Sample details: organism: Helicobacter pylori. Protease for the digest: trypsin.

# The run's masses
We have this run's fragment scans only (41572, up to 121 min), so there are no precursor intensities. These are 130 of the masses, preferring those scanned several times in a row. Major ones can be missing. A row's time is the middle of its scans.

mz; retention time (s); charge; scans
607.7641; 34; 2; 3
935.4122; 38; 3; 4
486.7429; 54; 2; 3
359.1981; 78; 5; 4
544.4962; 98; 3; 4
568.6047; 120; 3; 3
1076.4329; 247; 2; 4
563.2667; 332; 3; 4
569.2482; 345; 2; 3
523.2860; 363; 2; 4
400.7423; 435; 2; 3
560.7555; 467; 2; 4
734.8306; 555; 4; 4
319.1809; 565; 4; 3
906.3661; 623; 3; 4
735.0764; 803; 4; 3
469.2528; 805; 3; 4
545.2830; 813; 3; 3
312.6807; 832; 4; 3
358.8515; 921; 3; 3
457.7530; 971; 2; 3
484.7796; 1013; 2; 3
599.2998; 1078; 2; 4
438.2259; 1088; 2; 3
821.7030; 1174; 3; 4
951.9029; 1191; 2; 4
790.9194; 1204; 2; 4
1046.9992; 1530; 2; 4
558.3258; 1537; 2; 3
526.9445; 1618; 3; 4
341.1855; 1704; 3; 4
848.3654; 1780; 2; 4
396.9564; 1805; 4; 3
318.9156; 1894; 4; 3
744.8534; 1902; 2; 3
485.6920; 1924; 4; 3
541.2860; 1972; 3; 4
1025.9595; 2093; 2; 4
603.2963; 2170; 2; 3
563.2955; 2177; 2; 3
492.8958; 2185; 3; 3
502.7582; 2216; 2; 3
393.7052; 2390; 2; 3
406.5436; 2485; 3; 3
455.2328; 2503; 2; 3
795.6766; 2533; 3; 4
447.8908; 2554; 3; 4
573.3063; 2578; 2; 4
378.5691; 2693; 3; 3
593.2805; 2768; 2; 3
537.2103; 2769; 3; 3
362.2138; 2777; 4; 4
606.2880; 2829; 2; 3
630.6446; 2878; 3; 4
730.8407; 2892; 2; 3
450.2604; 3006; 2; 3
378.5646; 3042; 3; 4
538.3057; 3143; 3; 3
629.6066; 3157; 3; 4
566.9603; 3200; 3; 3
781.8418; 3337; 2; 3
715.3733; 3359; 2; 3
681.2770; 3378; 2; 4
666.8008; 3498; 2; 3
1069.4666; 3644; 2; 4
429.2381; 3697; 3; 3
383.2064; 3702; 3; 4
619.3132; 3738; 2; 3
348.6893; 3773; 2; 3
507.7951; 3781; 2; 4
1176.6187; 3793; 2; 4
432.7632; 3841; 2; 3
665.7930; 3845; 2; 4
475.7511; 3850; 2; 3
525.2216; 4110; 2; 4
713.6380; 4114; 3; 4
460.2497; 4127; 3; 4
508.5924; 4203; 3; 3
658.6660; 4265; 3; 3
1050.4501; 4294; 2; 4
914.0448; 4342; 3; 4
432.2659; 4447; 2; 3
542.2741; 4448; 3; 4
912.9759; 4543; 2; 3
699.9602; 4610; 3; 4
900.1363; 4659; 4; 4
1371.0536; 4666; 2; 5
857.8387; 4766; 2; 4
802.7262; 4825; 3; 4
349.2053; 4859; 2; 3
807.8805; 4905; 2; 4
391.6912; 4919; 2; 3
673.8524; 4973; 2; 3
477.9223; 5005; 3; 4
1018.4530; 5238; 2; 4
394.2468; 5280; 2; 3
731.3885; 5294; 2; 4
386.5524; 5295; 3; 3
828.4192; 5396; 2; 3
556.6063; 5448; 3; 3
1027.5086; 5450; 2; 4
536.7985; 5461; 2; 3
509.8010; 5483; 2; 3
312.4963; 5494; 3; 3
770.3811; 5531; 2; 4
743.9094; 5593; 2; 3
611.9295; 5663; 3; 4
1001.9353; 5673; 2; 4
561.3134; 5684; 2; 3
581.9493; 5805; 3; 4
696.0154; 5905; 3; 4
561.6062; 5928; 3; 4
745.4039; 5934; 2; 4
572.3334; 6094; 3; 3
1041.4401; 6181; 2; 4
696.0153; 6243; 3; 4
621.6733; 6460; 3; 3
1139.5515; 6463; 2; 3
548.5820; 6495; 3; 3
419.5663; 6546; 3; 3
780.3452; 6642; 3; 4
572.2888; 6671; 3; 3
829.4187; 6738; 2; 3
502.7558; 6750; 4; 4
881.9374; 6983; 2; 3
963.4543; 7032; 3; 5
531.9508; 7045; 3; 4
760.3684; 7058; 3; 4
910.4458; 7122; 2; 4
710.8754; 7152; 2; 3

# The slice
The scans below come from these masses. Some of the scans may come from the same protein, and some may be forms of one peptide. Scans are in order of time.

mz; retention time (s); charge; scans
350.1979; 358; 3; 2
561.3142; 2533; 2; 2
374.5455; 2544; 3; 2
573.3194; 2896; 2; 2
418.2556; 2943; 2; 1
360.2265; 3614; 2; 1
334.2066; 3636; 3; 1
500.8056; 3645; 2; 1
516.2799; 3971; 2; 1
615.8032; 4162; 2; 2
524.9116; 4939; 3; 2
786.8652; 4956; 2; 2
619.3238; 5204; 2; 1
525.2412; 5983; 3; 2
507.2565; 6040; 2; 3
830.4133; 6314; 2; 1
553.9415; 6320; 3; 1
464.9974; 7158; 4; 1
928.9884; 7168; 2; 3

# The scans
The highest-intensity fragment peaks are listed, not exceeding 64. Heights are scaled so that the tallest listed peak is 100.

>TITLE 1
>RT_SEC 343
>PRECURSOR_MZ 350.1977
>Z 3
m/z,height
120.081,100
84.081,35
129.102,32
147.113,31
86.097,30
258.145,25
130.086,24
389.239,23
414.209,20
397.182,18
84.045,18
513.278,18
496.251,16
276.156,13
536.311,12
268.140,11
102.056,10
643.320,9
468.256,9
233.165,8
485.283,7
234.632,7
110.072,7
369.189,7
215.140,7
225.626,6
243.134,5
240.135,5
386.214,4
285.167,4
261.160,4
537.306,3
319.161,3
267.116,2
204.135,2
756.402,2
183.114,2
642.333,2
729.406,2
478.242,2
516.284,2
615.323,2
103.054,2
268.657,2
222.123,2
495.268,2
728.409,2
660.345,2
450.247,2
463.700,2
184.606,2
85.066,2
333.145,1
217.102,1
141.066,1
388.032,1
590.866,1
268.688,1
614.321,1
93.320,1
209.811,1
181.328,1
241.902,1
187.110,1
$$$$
Fragment ions: 147.113 y1 +K, 276.156 y2 +E, 389.239 y3 +L, 536.311 y4 +F, 268.657 y4++, 285.167 b2 +QR, 414.209 b3 +E, 513.278 b4 +V, 660.345 b5 +F, 129.102 y1-H2O, 130.086 y1-NH3, 258.145 y2-H2O, 268.140 b2-NH3, 397.182 b3-NH3, 495.268 b4-H2O, 496.251 b4-NH3, 642.333 b5-H2O, 643.320 b5-NH3, 756.402 b6-NH3, 386.214 a3, 485.283 a4, 215.140 internal LE-CO, 233.165 internal FL-CO, 243.134 internal LE, 261.160 internal FL, 84.045 imm. E-H2O, 84.081 imm. K-NH3, 86.097 imm. L/I, 102.056 imm. E, 120.081 imm. F
Proposed peptide: QREVFLEK (prob. 0.99)

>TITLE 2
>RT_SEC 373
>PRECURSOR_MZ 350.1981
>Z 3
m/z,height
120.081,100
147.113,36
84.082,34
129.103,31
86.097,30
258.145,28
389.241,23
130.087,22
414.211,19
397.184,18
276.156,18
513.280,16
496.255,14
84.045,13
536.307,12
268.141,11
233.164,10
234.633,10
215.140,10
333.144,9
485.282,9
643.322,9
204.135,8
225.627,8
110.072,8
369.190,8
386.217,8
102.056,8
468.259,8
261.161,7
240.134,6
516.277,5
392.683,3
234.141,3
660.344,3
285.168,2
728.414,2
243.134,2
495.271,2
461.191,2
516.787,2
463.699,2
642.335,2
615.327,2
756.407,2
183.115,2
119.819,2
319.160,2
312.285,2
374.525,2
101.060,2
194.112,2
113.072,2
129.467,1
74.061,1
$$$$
Same precursor as scan 1. Shared peaks include that scan's b2, b3, b4, b5, y1, y2, y3 and y4.
Fragment ions: 147.113 y1 +K, 74.061 y1++, 276.156 y2 +E, 389.241 y3 +L, 536.307 y4 +F, 285.168 b2 +QR, 414.211 b3 +E, 513.280 b4 +V, 660.344 b5 +F, 129.103 y1-H2O, 130.087 y1-NH3, 258.145 y2-H2O, 268.141 b2-NH3, 397.184 b3-NH3, 495.271 b4-H2O, 496.255 b4-NH3, 642.335 b5-H2O, 643.322 b5-NH3, 756.407 b6-NH3, 386.217 a3, 485.282 a4, 215.140 internal LE-CO, 233.164 internal FL-CO, 243.134 internal LE, 261.161 internal FL, 84.045 imm. E-H2O, 84.082 imm. K-NH3, 86.097 imm. L/I, 102.056 imm. E, 120.081 imm. F
Proposed peptide: QREVFLEK (prob. 0.99)

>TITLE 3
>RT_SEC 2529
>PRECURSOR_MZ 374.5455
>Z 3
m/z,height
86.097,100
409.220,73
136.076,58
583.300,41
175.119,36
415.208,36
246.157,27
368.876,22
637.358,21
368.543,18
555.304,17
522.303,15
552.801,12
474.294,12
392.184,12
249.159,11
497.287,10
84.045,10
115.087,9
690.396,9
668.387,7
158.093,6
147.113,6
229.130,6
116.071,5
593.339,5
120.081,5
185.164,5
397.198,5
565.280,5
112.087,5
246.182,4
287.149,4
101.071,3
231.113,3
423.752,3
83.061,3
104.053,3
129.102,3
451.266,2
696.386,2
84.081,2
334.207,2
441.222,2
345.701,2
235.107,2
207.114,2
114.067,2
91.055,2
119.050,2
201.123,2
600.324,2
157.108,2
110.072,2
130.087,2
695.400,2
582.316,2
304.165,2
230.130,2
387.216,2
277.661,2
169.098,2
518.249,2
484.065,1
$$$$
Fragment ions: 175.119 y1 +R, 246.157 y2 +A, 409.220 y3 +Y, 522.303 y4 +I, 593.339 y5 +A, 690.396 y6 +P, 345.701 y6++, 423.752 y7++ +R, 497.287 y8++ +F, 600.324 b5, 157.108 y1-H2O, 158.093 y1-NH3, 229.130 y2-NH3, 415.208 b3-NH3, 582.316 b5-H2O, 583.300 b5-NH3, 695.400 b6-H2O, 696.386 b6-NH3, 101.071 a1, 368.543 prec-H2O+++, 169.098 internal PA, 207.114 internal YA-CO, 235.107 internal YA, 84.045 imm. Q-NH3, 86.097 imm. L/I, 112.087 imm. R-NH3, 120.081 imm. F, 136.076 imm. Y, 368.876 prec-H2O+++ isotope
Proposed peptide: QFRPAIYAR (prob. 0.99)

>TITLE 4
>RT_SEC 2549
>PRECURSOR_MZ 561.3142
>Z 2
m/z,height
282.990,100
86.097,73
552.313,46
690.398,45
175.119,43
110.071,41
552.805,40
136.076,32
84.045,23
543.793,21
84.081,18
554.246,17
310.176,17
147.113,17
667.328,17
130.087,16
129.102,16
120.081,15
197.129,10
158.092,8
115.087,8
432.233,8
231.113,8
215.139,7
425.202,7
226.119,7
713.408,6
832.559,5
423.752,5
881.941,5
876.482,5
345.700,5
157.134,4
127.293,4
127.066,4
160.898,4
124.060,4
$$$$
The same neutral mass as scan 3, in a different charge state and at about the same time. Recurring here: scan 3's y1, y6, y6++ and y7++.
Fragment ions: 175.119 y1 +R, 690.398 y6, 345.700 y6++, 423.752 y7++ +R, 432.233 b3 +QFR, 713.408 b6 +PAI, 876.482 b7 +Y, 158.092 y1-NH3, 552.313 prec-H2O++, 552.805 prec-NH3++, 84.045 imm. Q-NH3, 86.097 imm. L/I, 120.081 imm. F, 136.076 imm. Y
Proposed peptide: QFRPAIYAR (prob. 0.98)

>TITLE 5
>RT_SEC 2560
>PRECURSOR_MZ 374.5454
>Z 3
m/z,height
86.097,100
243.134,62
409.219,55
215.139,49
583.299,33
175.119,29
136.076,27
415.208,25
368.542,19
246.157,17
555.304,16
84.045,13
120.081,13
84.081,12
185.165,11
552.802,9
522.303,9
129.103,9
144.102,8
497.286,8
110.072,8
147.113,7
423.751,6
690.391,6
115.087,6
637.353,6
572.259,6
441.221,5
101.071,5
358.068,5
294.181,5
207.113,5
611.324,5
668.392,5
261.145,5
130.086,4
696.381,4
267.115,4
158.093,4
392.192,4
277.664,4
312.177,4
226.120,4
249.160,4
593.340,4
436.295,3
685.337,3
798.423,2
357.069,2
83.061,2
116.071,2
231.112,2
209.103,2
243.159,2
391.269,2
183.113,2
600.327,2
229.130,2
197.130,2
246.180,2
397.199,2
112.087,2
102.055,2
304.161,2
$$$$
The same precursor as scan 3. The peaks in common include scan 3's y1, y2, y3, y4, y5, y6, y7++ and y8++.
Fragment ions: 175.119 y1 +R, 246.157 y2 +A, 409.219 y3 +Y, 522.303 y4 +I, 593.340 y5 +A, 690.391 y6 +P, 423.751 y7++ +R, 497.286 y8++ +F, 600.327 b5, 158.093 y1-NH3, 229.130 y2-NH3, 392.192 y3-NH3, 415.208 b3-NH3, 583.299 b5-NH3, 696.381 b6-NH3, 101.071 a1, 368.542 prec-H2O+++, 84.045 imm. Q-NH3, 86.097 imm. L/I, 112.087 imm. R-NH3, 120.081 imm. F, 136.076 imm. Y
Proposed peptide: QFRPAIYAR (prob. 0.99)

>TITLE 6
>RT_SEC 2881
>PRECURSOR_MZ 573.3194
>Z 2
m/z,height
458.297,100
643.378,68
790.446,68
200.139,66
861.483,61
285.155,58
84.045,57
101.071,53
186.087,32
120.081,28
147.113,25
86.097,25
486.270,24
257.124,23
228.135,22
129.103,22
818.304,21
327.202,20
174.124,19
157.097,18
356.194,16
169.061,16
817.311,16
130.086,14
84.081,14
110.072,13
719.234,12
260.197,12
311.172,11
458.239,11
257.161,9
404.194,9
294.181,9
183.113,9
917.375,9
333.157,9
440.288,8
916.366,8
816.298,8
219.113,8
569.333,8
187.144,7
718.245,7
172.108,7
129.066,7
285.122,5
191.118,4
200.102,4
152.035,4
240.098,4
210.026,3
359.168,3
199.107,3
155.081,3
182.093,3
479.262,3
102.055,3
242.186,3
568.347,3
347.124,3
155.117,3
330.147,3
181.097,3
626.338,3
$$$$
Fragment ions: 147.113 y1 +K, 260.197 y2 +I, 458.297 y4 +PT, 643.378 y6 +GQ, 790.446 y7 +F, 861.483 y8 +A, 157.097 b2 +VG, 285.155 b3 +Q, 356.194 b4 +A, 130.086 y1-NH3, 242.186 y2-H2O, 440.288 y4-H2O, 568.347 y5-H2O, 569.333 y5-NH3, 486.270 y9-H2O++, 129.103 a2, 257.161 a3, 172.108 internal QA-CO, 181.097 internal PT-H2O, 186.087 internal GQ, 191.118 internal AF-CO, 199.107 internal PT, 200.102 internal QA, 219.113 internal AF, 257.124 internal GQA, 333.157 internal FGQ, 404.194 internal GQAF, 84.045 imm. Q-NH3, 84.081 imm. K-NH3, 86.097 imm. L/I, 101.071 imm. Q, 120.081 imm. F
Proposed peptide: VGQAFGQPTIK (prob. 0.99)

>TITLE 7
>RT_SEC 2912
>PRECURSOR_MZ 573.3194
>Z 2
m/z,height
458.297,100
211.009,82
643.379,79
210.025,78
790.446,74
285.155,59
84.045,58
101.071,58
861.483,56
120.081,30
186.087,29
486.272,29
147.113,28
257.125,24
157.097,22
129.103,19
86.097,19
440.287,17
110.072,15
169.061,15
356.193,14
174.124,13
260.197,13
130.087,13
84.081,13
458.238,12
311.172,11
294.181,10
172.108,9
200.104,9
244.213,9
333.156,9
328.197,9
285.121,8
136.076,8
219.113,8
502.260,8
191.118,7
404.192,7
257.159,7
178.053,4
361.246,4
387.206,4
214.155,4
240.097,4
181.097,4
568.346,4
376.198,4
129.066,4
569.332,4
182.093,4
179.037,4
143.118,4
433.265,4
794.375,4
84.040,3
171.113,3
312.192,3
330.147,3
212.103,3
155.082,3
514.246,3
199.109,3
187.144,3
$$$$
The same precursor as scan 6. Shared peaks include scan 6's b3, b4, y1, y2, y4, y6, y7 and y8.
Fragment ions: 147.113 y1 +K, 260.197 y2 +I, 361.246 y3 +T, 458.297 y4 +P, 643.379 y6 +GQ, 790.446 y7 +F, 861.483 y8 +A, 157.097 b2 +VG, 285.155 b3 +Q, 356.193 b4 +A, 130.087 y1-NH3, 440.287 y4-H2O, 568.346 y5-H2O, 569.332 y5-NH3, 486.272 y9-H2O++, 129.103 a2, 257.159 a3, 328.197 a4, 171.113 internal PT-CO, 172.108 internal QA-CO, 181.097 internal PT-H2O, 186.087 internal GQ, 191.118 internal AF-CO, 199.109 internal PT, 200.104 internal QA, 219.113 internal AF, 257.125 internal GQA, 294.181 internal PTI-H2O, 312.192 internal PTI, 333.156 internal FGQ, 404.192 internal GQAF, 84.045 imm. Q-NH3, 84.081 imm. K-NH3, 86.097 imm. L/I, 101.071 imm. Q, 120.081 imm. F
Proposed peptide: VGQAFGQPTIK (prob. 0.99)

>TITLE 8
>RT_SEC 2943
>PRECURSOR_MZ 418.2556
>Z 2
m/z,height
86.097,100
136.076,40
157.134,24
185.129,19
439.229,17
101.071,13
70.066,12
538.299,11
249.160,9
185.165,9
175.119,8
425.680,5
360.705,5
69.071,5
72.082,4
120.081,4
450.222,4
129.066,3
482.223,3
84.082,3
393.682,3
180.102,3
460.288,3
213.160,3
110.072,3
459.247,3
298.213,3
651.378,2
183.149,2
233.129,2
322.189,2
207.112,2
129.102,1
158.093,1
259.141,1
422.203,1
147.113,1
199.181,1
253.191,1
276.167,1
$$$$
Fragment ions: 175.119 y1 +R, 276.167 y2 +T, 439.229 y3 +Y, 538.299 y4 +V, 651.378 y5 +I, 185.129 b2 +IA, 298.213 b3 +I, 158.093 y1-NH3, 259.141 y2-NH3, 422.203 y3-NH3, 157.134 a2, 185.165 internal IV-CO, 213.160 internal IV, 72.082 imm. V, 86.097 imm. L/I, 136.076 imm. Y
Proposed peptide: IAIVYTR (prob. 0.98)

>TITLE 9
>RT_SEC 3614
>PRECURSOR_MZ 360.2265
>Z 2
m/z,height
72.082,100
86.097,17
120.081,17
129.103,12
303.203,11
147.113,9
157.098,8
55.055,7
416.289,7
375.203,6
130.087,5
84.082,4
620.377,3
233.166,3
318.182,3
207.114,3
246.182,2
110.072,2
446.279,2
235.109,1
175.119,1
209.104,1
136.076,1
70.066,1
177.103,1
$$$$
Fragment ions: 147.113 y1 +K, 246.182 y2 +V, 303.203 y3 +G, 416.289 y4 +I, 620.377 y6 +GF, 157.098 b2 +VG, 130.087 y1-NH3, 129.103 a2, 318.182 internal GFI, 375.203 internal GFIG, 72.082 imm. V, 84.082 imm. K-NH3, 86.097 imm. L/I, 120.081 imm. F
Proposed peptide: VGFIGVK (prob. 0.95)

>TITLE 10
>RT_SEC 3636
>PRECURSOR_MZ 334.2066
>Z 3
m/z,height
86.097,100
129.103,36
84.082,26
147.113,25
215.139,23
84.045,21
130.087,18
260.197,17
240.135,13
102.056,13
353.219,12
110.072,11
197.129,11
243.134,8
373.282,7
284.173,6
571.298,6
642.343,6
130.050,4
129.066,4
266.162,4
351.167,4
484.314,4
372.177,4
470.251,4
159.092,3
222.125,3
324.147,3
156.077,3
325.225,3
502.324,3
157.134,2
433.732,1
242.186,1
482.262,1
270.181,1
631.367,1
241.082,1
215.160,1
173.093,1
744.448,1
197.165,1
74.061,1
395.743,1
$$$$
Fragment ions: 147.113 y1 +K, 74.061 y1++, 260.197 y2 +L, 373.282 y3 +L, 502.324 y4 +E, 631.367 y5 +E, 744.448 y6 +L, 129.103 y1-H2O, 130.087 y1-NH3, 242.186 y2-H2O, 484.314 y4-H2O, 240.135 b2-NH3, 353.219 b3-NH3, 482.262 b4-NH3, 215.139 internal LE-CO, 243.134 internal LE, 372.177 internal LEE, 84.045 imm. E-H2O, 84.082 imm. K-NH3, 86.097 imm. L/I, 102.056 imm. E
Proposed peptide: QKLEELLK (prob. 0.99)

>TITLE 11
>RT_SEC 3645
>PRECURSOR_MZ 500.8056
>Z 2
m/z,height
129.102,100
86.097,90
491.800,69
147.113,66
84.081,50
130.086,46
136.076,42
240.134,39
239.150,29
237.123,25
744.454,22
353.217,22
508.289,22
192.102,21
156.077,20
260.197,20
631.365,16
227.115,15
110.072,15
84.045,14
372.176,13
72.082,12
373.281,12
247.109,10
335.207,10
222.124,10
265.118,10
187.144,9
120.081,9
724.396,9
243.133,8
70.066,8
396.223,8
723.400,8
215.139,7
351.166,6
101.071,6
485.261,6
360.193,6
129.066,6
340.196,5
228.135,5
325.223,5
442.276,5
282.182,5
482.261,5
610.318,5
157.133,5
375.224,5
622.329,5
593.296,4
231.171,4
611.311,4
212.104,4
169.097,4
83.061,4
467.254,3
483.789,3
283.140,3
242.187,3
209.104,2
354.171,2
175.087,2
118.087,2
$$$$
The same neutral mass as scan 10, in a different charge state and at about the same time. Recurring here: scan 10's y1, y2, y3, y5 and y6.
Fragment ions: 147.113 y1 +K, 260.197 y2 +L, 373.281 y3 +L, 631.365 y5 +EE, 744.454 y6 +L, 129.102 y1-H2O, 130.086 y1-NH3, 242.187 y2-H2O, 239.150 b2-H2O, 240.134 b2-NH3, 353.217 b3-NH3, 482.261 b4-NH3, 610.318 b5-H2O, 723.400 b6-H2O, 101.071 a1, 491.800 prec-H2O++, 215.139 internal LE-CO, 243.133 internal LE, 372.176 internal LEE, 485.261 internal LEEL, 84.045 imm. E-H2O, 84.081 imm. K-NH3, 86.097 imm. L/I
Proposed peptide: QKLEELLK (prob. 0.99)

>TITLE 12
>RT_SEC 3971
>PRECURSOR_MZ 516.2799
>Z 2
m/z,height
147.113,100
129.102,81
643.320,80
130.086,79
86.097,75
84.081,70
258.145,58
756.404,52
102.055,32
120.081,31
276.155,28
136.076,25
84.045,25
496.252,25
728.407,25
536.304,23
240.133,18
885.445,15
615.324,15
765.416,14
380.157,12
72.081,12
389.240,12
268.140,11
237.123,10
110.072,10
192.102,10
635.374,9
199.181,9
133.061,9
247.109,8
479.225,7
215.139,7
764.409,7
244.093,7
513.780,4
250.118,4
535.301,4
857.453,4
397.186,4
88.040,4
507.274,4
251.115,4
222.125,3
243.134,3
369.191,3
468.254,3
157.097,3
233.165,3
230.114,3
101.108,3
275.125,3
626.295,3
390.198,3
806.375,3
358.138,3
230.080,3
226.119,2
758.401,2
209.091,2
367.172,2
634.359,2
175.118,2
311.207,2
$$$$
Compared with scan 1, this peptide measures about 17.03 Da lighter. Shared peaks include scan 1's y1, y2, y3 and y4. Moved by the same mass: scan 1's b2 to 268.140, b3 to 397.186, b4 to 496.252, b5 to 643.320.
Fragment ions: 147.113 y1 +K, 276.155 y2 +E, 389.240 y3 +L, 536.304 y4 +F, 635.374 y5 +V, 268.140 b2 +[Gln->pyro-Glu]-QR, 397.186 b3 +E, 496.252 b4 +V, 643.320 b5 +F, 756.404 b6 +L, 885.445 b7 +E, 129.102 y1-H2O, 130.086 y1-NH3, 258.145 y2-H2O, 251.115 b2-NH3, 380.157 b3-NH3, 479.225 b4-NH3, 626.295 b5-NH3, 84.045 a1, 369.191 a3, 468.254 a4, 615.324 a5, 728.407 a6, 857.453 a7, 507.274 prec-H2O++, 215.139 internal LE-CO, 243.134 internal LE, 72.081 imm. V, 84.081 imm. K-NH3, 86.097 imm. L/I, 101.108 imm. K, 102.055 imm. E, 120.081 imm. F
Proposed peptide: [Gln->pyro-Glu]-QREVFLEK (prob. 0.99)

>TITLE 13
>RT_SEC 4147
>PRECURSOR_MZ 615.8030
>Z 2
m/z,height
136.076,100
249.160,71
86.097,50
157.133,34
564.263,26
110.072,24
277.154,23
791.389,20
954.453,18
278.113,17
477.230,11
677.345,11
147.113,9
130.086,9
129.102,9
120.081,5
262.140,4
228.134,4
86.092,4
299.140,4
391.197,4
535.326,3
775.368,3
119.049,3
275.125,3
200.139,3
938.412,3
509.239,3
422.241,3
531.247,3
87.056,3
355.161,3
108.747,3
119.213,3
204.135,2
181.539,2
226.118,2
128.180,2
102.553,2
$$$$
Fragment ions: 147.113 y1 +K, 262.140 y2 +D, 477.230 y4 +SQ, 564.263 y5 +S, 677.345 y6 +L, 791.389 y7 +N, 954.453 y8 +Y, 277.154 b2 +LY, 129.102 y1-H2O, 130.086 y1-NH3, 249.160 a2, 200.139 internal NL-CO, 228.134 internal NL, 278.113 internal YN, 391.197 internal YNL, 86.097 imm. L/I, 87.056 imm. N, 136.076 imm. Y
Proposed peptide: LYYNLSSQDK (prob. 0.99)

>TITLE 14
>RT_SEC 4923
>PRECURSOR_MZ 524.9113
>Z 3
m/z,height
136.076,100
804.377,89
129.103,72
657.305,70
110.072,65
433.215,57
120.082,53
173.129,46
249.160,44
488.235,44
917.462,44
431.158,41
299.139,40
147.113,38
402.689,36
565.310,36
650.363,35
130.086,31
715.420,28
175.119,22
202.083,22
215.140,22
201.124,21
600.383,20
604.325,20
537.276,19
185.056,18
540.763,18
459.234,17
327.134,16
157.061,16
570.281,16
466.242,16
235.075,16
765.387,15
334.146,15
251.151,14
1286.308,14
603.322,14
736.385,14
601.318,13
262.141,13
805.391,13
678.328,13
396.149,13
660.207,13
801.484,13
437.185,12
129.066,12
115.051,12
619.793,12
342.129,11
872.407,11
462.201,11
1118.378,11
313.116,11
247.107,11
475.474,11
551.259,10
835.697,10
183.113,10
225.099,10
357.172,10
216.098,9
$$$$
Fragment ions: 175.119 y1 +R, 433.215 y4 +SNG, 570.281 y5 +H, 657.305 y6 +S, 804.377 y7 +F, 402.689 y7++, 917.462 y8 +L, 459.234 y8++, 540.763 y9++ +Y, 202.083 b2 +SN, 185.056 b2-NH3, 313.116 b3-NH3, 110.072 imm. H, 120.082 imm. F, 136.076 imm. Y
Proposed peptide: SNQYYLFSHSNGR (prob. 0.99)

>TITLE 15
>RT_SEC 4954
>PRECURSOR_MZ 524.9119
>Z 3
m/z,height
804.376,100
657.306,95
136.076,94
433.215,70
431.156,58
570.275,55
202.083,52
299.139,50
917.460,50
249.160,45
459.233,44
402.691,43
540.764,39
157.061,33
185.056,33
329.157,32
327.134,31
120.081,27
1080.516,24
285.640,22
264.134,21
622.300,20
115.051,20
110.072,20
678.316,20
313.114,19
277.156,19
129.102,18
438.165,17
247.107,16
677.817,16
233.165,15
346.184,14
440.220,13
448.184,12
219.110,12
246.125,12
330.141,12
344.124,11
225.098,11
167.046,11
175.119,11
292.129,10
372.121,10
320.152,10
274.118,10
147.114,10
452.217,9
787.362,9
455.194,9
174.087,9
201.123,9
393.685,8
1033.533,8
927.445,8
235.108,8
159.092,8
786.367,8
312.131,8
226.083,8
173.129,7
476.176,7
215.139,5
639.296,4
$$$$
Same precursor as scan 14. Recurring here: that scan's y4, y5, y6, y7, y7++, y8, y8++ and y9++.
Fragment ions: 175.119 y1 +R, 346.184 y3 +NG, 433.215 y4 +S, 570.275 y5 +H, 285.640 y5++, 657.306 y6 +S, 329.157 y6++, 804.376 y7 +F, 402.691 y7++, 917.460 y8 +L, 459.233 y8++, 1080.516 y9 +Y, 540.764 y9++, 622.300 y10++ +Y, 202.083 b2 +SN, 330.141 b3 +Q, 639.296 y6-H2O, 320.152 y6-H2O++, 786.367 y7-H2O, 393.685 y7-H2O++, 677.817 y11-NH3++, 185.056 b2-NH3, 312.131 b3-H2O, 313.114 b3-NH3, 476.176 b4-NH3, 174.087 a2, 225.098 internal SH, 235.108 internal FS, 249.160 internal YL-CO, 264.134 internal QY-CO, 277.156 internal YL, 292.129 internal QY, 299.139 internal YY-CO, 327.134 internal YY, 440.220 internal YYL, 455.194 internal QYY, 110.072 imm. H, 120.081 imm. F, 136.076 imm. Y, 678.316 y11-NH3++ isotope
Proposed peptide: SNQYYLFSHSNGR (prob. 0.99)

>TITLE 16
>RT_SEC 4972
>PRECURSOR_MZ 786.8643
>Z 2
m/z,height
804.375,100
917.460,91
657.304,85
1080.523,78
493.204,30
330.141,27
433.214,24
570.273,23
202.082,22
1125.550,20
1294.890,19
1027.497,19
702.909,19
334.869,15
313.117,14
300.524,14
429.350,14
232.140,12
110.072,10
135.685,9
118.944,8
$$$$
Same neutral mass as scan 15, at another charge and at about the same time. The peaks in common include that scan's b2, b3, y4, y5, y6, y7, y8 and y9.
Fragment ions: 232.140 y2 +GR, 433.214 y4 +SN, 570.273 y5 +H, 657.304 y6 +S, 804.375 y7 +F, 917.460 y8 +L, 1080.523 y9 +Y, 202.082 b2 +SN, 330.141 b3 +Q, 493.204 b4 +Y, 313.117 b3-NH3, 110.072 imm. H
Proposed peptide: SNQYYLFSHSNGR (prob. 0.99)

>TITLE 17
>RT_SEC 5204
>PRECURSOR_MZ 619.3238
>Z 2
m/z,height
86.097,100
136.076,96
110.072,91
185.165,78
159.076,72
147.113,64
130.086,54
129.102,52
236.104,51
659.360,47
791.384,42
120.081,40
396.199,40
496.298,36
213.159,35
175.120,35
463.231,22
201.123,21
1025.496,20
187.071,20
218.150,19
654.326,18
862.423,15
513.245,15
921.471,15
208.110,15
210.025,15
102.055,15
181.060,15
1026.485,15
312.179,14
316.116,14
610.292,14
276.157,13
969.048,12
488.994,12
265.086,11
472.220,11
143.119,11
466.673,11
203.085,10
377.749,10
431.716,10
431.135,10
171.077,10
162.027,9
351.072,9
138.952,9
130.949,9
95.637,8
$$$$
Fragment ions: 147.113 y1 +K, 218.150 y2 +A, 654.326 y6, 791.384 y7 +H, 396.199 y7++, 862.423 y8 +A, 431.716 y8++, 1025.496 y9 +Y, 513.245 y9++, 213.159 b2 +LV, 129.102 y1-H2O, 130.086 y1-NH3, 201.123 y2-NH3, 185.165 a2, 159.076 internal SA, 86.097 imm. L/I, 110.072 imm. H, 120.081 imm. F, 136.076 imm. Y
Proposed peptide: LVYAHMSAFAK (prob. 0.99)

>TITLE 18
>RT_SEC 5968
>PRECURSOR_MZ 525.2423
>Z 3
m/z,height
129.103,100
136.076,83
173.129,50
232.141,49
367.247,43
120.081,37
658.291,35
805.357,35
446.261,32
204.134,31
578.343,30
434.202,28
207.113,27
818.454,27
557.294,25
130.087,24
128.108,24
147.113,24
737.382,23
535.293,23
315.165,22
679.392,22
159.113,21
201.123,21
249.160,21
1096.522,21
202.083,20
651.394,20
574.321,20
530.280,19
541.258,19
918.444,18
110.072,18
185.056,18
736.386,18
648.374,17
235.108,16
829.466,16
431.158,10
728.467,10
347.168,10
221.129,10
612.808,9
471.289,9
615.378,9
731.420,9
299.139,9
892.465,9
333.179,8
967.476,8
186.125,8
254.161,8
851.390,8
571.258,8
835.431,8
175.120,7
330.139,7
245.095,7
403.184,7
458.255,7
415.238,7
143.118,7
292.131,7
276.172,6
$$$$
Fragment ions: 175.120 y1 +R, 232.141 y2 +G, 347.168 y3 +D, 434.202 y4 +S, 571.258 y5 +H, 658.291 y6 +S, 805.357 y7 +F, 403.184 y7++, 918.444 y8 +L, 541.258 y9++ +Y, 202.083 b2 +SN, 330.139 b3 +Q, 185.056 b2-NH3, 110.072 imm. H, 120.081 imm. F, 136.076 imm. Y
Proposed peptide: SNQYYLFSHSDGR (prob. 0.90)
Probable second peptide in the scan: VTFKEETYQLEGK [z=3] - 147.113 y1, 201.123 b2, 204.134 y2, 333.179 y3, 446.261 y4, 574.321 y5, 737.382 y6, 967.476 y8, 1096.522 y9

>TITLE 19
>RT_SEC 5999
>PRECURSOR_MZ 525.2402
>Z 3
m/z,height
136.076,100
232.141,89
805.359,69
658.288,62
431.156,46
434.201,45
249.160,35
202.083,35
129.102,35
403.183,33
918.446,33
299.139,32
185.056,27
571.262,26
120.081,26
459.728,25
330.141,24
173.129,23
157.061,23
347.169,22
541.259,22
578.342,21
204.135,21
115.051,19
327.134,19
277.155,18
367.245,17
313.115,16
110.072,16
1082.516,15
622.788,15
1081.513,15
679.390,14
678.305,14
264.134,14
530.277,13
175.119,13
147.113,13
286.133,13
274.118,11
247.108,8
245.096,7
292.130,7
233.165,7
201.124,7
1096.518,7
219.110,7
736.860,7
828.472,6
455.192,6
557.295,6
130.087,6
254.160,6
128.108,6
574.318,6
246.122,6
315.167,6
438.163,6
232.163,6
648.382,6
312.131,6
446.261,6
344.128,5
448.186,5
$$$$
The same precursor as scan 18. Recurring here: that scan's y3, y4, y5, y6, y7, y7++, y8 and y9++.
Fragment ions: 175.119 y1 +R, 232.141 y2 +G, 347.169 y3 +D, 434.201 y4 +S, 571.262 y5 +H, 286.133 y5++, 658.288 y6 +S, 805.359 y7 +F, 403.183 y7++, 918.446 y8 +L, 459.728 y8++, 1081.513 y9 +Y, 541.259 y9++, 622.788 y10++ +Y, 202.083 b2 +SN, 330.141 b3 +Q, 678.305 y11-NH3++, 185.056 b2-NH3, 312.131 b3-H2O, 313.115 b3-NH3, 249.160 internal YL-CO, 264.134 internal QY-CO, 277.155 internal YL, 292.130 internal QY, 299.139 internal YY-CO, 327.134 internal YY, 455.192 internal QYY, 110.072 imm. H, 120.081 imm. F, 136.076 imm. Y, 1082.516 y9 isotope
Proposed peptide: SNQYYLFSHSDGR (prob. 0.99)

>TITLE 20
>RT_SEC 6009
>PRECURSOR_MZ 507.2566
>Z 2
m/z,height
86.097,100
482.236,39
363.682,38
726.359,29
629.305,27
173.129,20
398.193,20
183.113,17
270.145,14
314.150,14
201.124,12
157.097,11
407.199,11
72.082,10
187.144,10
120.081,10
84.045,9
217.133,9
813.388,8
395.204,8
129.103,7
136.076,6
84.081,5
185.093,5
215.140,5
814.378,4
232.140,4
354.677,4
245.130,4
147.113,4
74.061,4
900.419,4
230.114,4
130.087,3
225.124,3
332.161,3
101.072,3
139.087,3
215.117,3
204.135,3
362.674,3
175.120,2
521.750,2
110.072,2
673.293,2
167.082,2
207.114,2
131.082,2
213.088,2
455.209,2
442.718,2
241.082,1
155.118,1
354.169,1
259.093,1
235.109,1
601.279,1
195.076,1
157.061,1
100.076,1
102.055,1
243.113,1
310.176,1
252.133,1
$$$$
Fragment ions: 175.120 y1 +R, 232.140 y2 +G, 395.204 y3 +Y, 482.236 y4 +S, 629.305 y5 +F, 726.359 y6 +P, 363.682 y6++, 813.388 y7 +S, 407.199 y7++, 900.419 y8 +S, 201.124 b2 +IS, 215.117 y2-NH3, 354.677 y6-H2O++, 398.193 y7-H2O++, 183.113 b2-H2O, 270.145 b3-H2O, 173.129 a2, 157.097 internal SP-CO, 167.082 internal SP-H2O, 185.093 internal SP, 207.114 internal FS-CO, 217.133 internal PF-CO, 235.109 internal FS, 245.130 internal PF, 314.150 internal SPF-H2O, 332.161 internal SPF, 86.097 imm. L/I, 120.081 imm. F, 136.076 imm. Y
Proposed peptide: ISSPFSYGR (prob. 0.99)

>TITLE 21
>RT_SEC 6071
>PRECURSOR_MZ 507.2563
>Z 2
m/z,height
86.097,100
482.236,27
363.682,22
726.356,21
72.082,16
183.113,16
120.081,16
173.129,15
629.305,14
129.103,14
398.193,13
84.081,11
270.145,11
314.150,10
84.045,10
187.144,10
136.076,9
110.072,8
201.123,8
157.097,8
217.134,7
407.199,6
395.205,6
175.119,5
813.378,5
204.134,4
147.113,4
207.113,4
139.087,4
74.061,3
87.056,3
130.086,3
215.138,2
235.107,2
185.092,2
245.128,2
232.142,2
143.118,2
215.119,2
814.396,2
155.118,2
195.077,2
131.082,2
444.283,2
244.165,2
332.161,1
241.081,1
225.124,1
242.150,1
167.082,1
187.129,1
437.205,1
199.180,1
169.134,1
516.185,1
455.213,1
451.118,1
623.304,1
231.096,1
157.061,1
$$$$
Same precursor as scan 20. Recurring here: that scan's y1, y2, y3, y4, y5, y6, y6++ and y7++.
Fragment ions: 175.119 y1 +R, 232.142 y2 +G, 395.205 y3 +Y, 482.236 y4 +S, 629.305 y5 +F, 726.356 y6 +P, 363.682 y6++, 407.199 y7++ +S, 201.123 b2 +IS, 398.193 y7-H2O++, 183.113 b2-H2O, 270.145 b3-H2O, 173.129 a2, 157.097 internal SP-CO, 167.082 internal SP-H2O, 185.092 internal SP, 207.113 internal FS-CO, 217.134 internal PF-CO, 235.107 internal FS, 245.128 internal PF, 314.150 internal SPF-H2O, 332.161 internal SPF, 86.097 imm. L/I, 120.081 imm. F, 136.076 imm. Y
Proposed peptide: ISSPFSYGR (prob. 0.99)

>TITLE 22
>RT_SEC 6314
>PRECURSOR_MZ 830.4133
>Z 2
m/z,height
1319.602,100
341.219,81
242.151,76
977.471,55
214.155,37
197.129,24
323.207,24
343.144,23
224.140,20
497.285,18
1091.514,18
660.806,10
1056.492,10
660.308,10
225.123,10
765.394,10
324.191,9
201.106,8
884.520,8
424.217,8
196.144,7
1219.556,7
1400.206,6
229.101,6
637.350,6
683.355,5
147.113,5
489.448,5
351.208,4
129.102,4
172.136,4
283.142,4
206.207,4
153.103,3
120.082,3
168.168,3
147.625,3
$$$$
Fragment ions: 147.113 y1 +K, 424.217 y3 +NY, 765.394 y6 +NQV, 977.471 y8 +PD, 1091.514 y9 +N, 1319.602 y11 +PM, 660.308 y11++, 242.151 b2 +QL, 341.219 b3 +V, 683.355 b6 +PMN, 129.102 y1-H2O, 224.140 b2-H2O, 225.123 b2-NH3, 323.207 b3-H2O, 324.191 b3-NH3, 214.155 a2, 197.129 internal VP, 201.106 internal PM-CO, 229.101 internal PM, 343.144 internal PMN, 660.806 y11++ isotope
Proposed peptide: QLVPMNPDNQVNYK (prob. 0.99)

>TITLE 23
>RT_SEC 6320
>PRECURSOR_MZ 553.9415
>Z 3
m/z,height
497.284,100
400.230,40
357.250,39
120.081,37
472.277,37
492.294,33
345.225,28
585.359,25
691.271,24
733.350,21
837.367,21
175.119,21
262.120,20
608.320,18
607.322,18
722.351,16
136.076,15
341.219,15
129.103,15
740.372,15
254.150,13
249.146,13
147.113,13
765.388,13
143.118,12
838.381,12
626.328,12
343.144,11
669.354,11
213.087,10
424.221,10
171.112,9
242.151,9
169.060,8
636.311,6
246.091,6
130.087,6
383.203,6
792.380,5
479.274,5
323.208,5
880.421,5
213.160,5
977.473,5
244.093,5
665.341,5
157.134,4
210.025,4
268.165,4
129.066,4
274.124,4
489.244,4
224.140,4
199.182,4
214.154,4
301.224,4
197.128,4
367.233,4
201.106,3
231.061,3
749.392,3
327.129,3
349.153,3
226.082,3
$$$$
Same neutral mass as scan 22, in a different charge state and at about the same time. The peaks in common include scan 22's b2, b3, y1, y3, y6 and y8.
Fragment ions: 147.113 y1 +K, 424.221 y3 +NY, 765.388 y6 +NQV, 383.203 y6++, 880.421 y7 +D, 977.473 y8 +P, 489.244 y8++, 242.151 b2 +QL, 341.219 b3 +V, 129.103 y1-H2O, 130.087 y1-NH3, 224.140 b2-H2O, 323.208 b3-H2O, 665.341 b6-H2O, 214.154 a2, 136.076 imm. Y
Proposed peptide: QLVPMNPDNQVNYK (prob. 0.90)
Probable second peptide in the scan: VALC[Carbamidomethyl]YGQMNEPPGAR [z=3] - 171.112 b2, 175.119 y1, 400.230 y4, 497.284 y5, 626.328 y6, 740.372 y7, 792.380 b7

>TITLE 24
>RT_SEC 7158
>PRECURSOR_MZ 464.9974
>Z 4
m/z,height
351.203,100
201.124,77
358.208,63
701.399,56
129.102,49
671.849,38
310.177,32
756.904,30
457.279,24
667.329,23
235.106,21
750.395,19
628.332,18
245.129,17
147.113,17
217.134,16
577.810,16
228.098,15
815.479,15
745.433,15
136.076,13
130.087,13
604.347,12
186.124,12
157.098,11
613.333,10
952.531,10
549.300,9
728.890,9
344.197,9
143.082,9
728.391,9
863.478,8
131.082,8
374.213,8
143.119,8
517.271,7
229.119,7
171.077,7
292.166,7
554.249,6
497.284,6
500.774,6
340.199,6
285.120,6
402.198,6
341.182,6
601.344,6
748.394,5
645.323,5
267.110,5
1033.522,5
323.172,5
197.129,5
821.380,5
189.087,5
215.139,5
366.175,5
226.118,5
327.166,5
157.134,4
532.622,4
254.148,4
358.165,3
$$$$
Fragment ions: 147.113 y1 +K, 310.177 y2 +Y, 613.333 y5 +FGV, 750.395 y6 +H, 863.478 y7 +L, 500.774 y8++ +H, 549.300 y9++ +P, 577.810 y10++ +G, 628.332 y11++ +T, 671.849 y12++ +S, 728.391 y13++ +L, 756.904 y14++ +G, 157.098 b2 +VG, 402.198 b5 +STG, 130.087 y1-NH3, 292.166 y2-H2O, 748.394 y14-NH3++, 226.118 b3-H2O, 327.166 b4-H2O, 129.102 a2, 136.076 imm. Y, 728.890 y13++ isotope
Proposed peptide: VGSTGLSTGPHLHFGVYK (prob. 0.99)

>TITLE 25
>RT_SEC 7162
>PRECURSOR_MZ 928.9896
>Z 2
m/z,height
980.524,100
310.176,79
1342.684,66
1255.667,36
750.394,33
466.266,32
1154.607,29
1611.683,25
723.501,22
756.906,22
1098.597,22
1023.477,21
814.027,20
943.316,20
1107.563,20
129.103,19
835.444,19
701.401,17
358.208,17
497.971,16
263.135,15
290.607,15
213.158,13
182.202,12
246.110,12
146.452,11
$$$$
Same neutral mass as scan 24, in a different charge state and at about the same time. Recurring here: scan 24's y2, y6 and y14++.
Fragment ions: 310.176 y2 +YK, 466.266 y4 +GV, 750.394 y6 +HF, 1154.607 y10, 1255.667 y11 +T, 1342.684 y12 +S, 756.906 y14++ +GL, 1107.563 b12, 129.103 a2, 246.110 internal GST
Proposed peptide: VGSTGLSTGPHLHFGVYK (prob. 0.90)

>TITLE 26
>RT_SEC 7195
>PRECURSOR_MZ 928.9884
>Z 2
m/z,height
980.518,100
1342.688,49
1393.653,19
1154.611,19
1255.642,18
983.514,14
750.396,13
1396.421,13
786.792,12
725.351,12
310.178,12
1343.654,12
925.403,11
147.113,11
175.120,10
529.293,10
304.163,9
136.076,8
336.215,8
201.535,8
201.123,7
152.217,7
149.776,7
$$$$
The same neutral mass as scan 24, at another charge. The peaks in common include scan 24's y1, y2 and y6.
Fragment ions: 147.113 y1 +K, 310.178 y2 +Y, 750.396 y6, 1154.611 y10, 1255.642 y11 +T, 1342.688 y12 +S, 983.514 y8-NH3, 136.076 imm. Y
Proposed peptide: VGSTGLSTGPHLHFGVYK (prob. 0.90)

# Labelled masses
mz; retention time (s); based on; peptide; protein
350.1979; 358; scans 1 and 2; QREVFLEK; Metalloendopeptidase like protein (A0A377IRH3)
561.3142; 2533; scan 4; QFRPAIYAR; Metalloendopeptidase like protein (A0A377IRH3)
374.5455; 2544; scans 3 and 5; QFRPAIYAR; Metalloendopeptidase like protein (A0A377IRH3)
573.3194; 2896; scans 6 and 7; VGQAFGQPTIK; Metalloendopeptidase like protein (A0A377IRH3)
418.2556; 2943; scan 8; IAIVYTR; Metalloendopeptidase like protein (A0A377IRH3)
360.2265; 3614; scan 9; VGFIGVK; Metalloendopeptidase like protein (A0A377IRH3)
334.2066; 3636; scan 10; QKLEELLK; a variant or close relative of Metalloendopeptidase like protein (A0A377IRH3)
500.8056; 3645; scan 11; QKLEELLK; a variant or close relative of Metalloendopeptidase like protein (A0A377IRH3)
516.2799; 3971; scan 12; [Gln->pyro-Glu]-QREVFLEK; Metalloendopeptidase like protein (A0A377IRH3)
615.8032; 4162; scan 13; LYYNLSSQDK; Metalloendopeptidase like protein (A0A377IRH3)
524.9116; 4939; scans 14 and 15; SNQYYLFSHSNGR; Metalloendopeptidase like protein (A0A377IRH3)
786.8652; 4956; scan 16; SNQYYLFSHSNGR; Metalloendopeptidase like protein (A0A377IRH3)
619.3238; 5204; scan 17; LVYAHMSAFAK; a variant or close relative of Metalloendopeptidase like protein (A0A377IRH3)
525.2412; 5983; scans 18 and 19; SNQYYLFSHSDGR; Metalloendopeptidase like protein (A0A377IRH3) (or a close relative)
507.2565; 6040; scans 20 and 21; ISSPFSYGR; Metalloendopeptidase like protein (A0A377IRH3)
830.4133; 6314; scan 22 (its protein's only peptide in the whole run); QLVPMNPDNQVNYK; Restriction endonuclease (A0AAW8XEG7) (rests on one peptide)
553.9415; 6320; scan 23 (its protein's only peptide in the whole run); QLVPMNPDNQVNYK; Restriction endonuclease (A0AAW8XEG7) (rests on one peptide)
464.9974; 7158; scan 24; VGSTGLSTGPHLHFGVYK; Metalloendopeptidase like protein (A0A377IRH3)
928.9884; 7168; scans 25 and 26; VGSTGLSTGPHLHFGVYK; Metalloendopeptidase like protein (A0A377IRH3)

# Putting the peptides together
- Scans 1, 2, 3, 4, 5, 6, 7, 8, 9, 10, 11, 12, 13, 14, 15, 16, 17, 18, 19, 20, 21, 24, 25 and 26: 12 peptides of Metalloendopeptidase like protein (NCTC13338_01021, A0A377IRH3) or of its close relatives.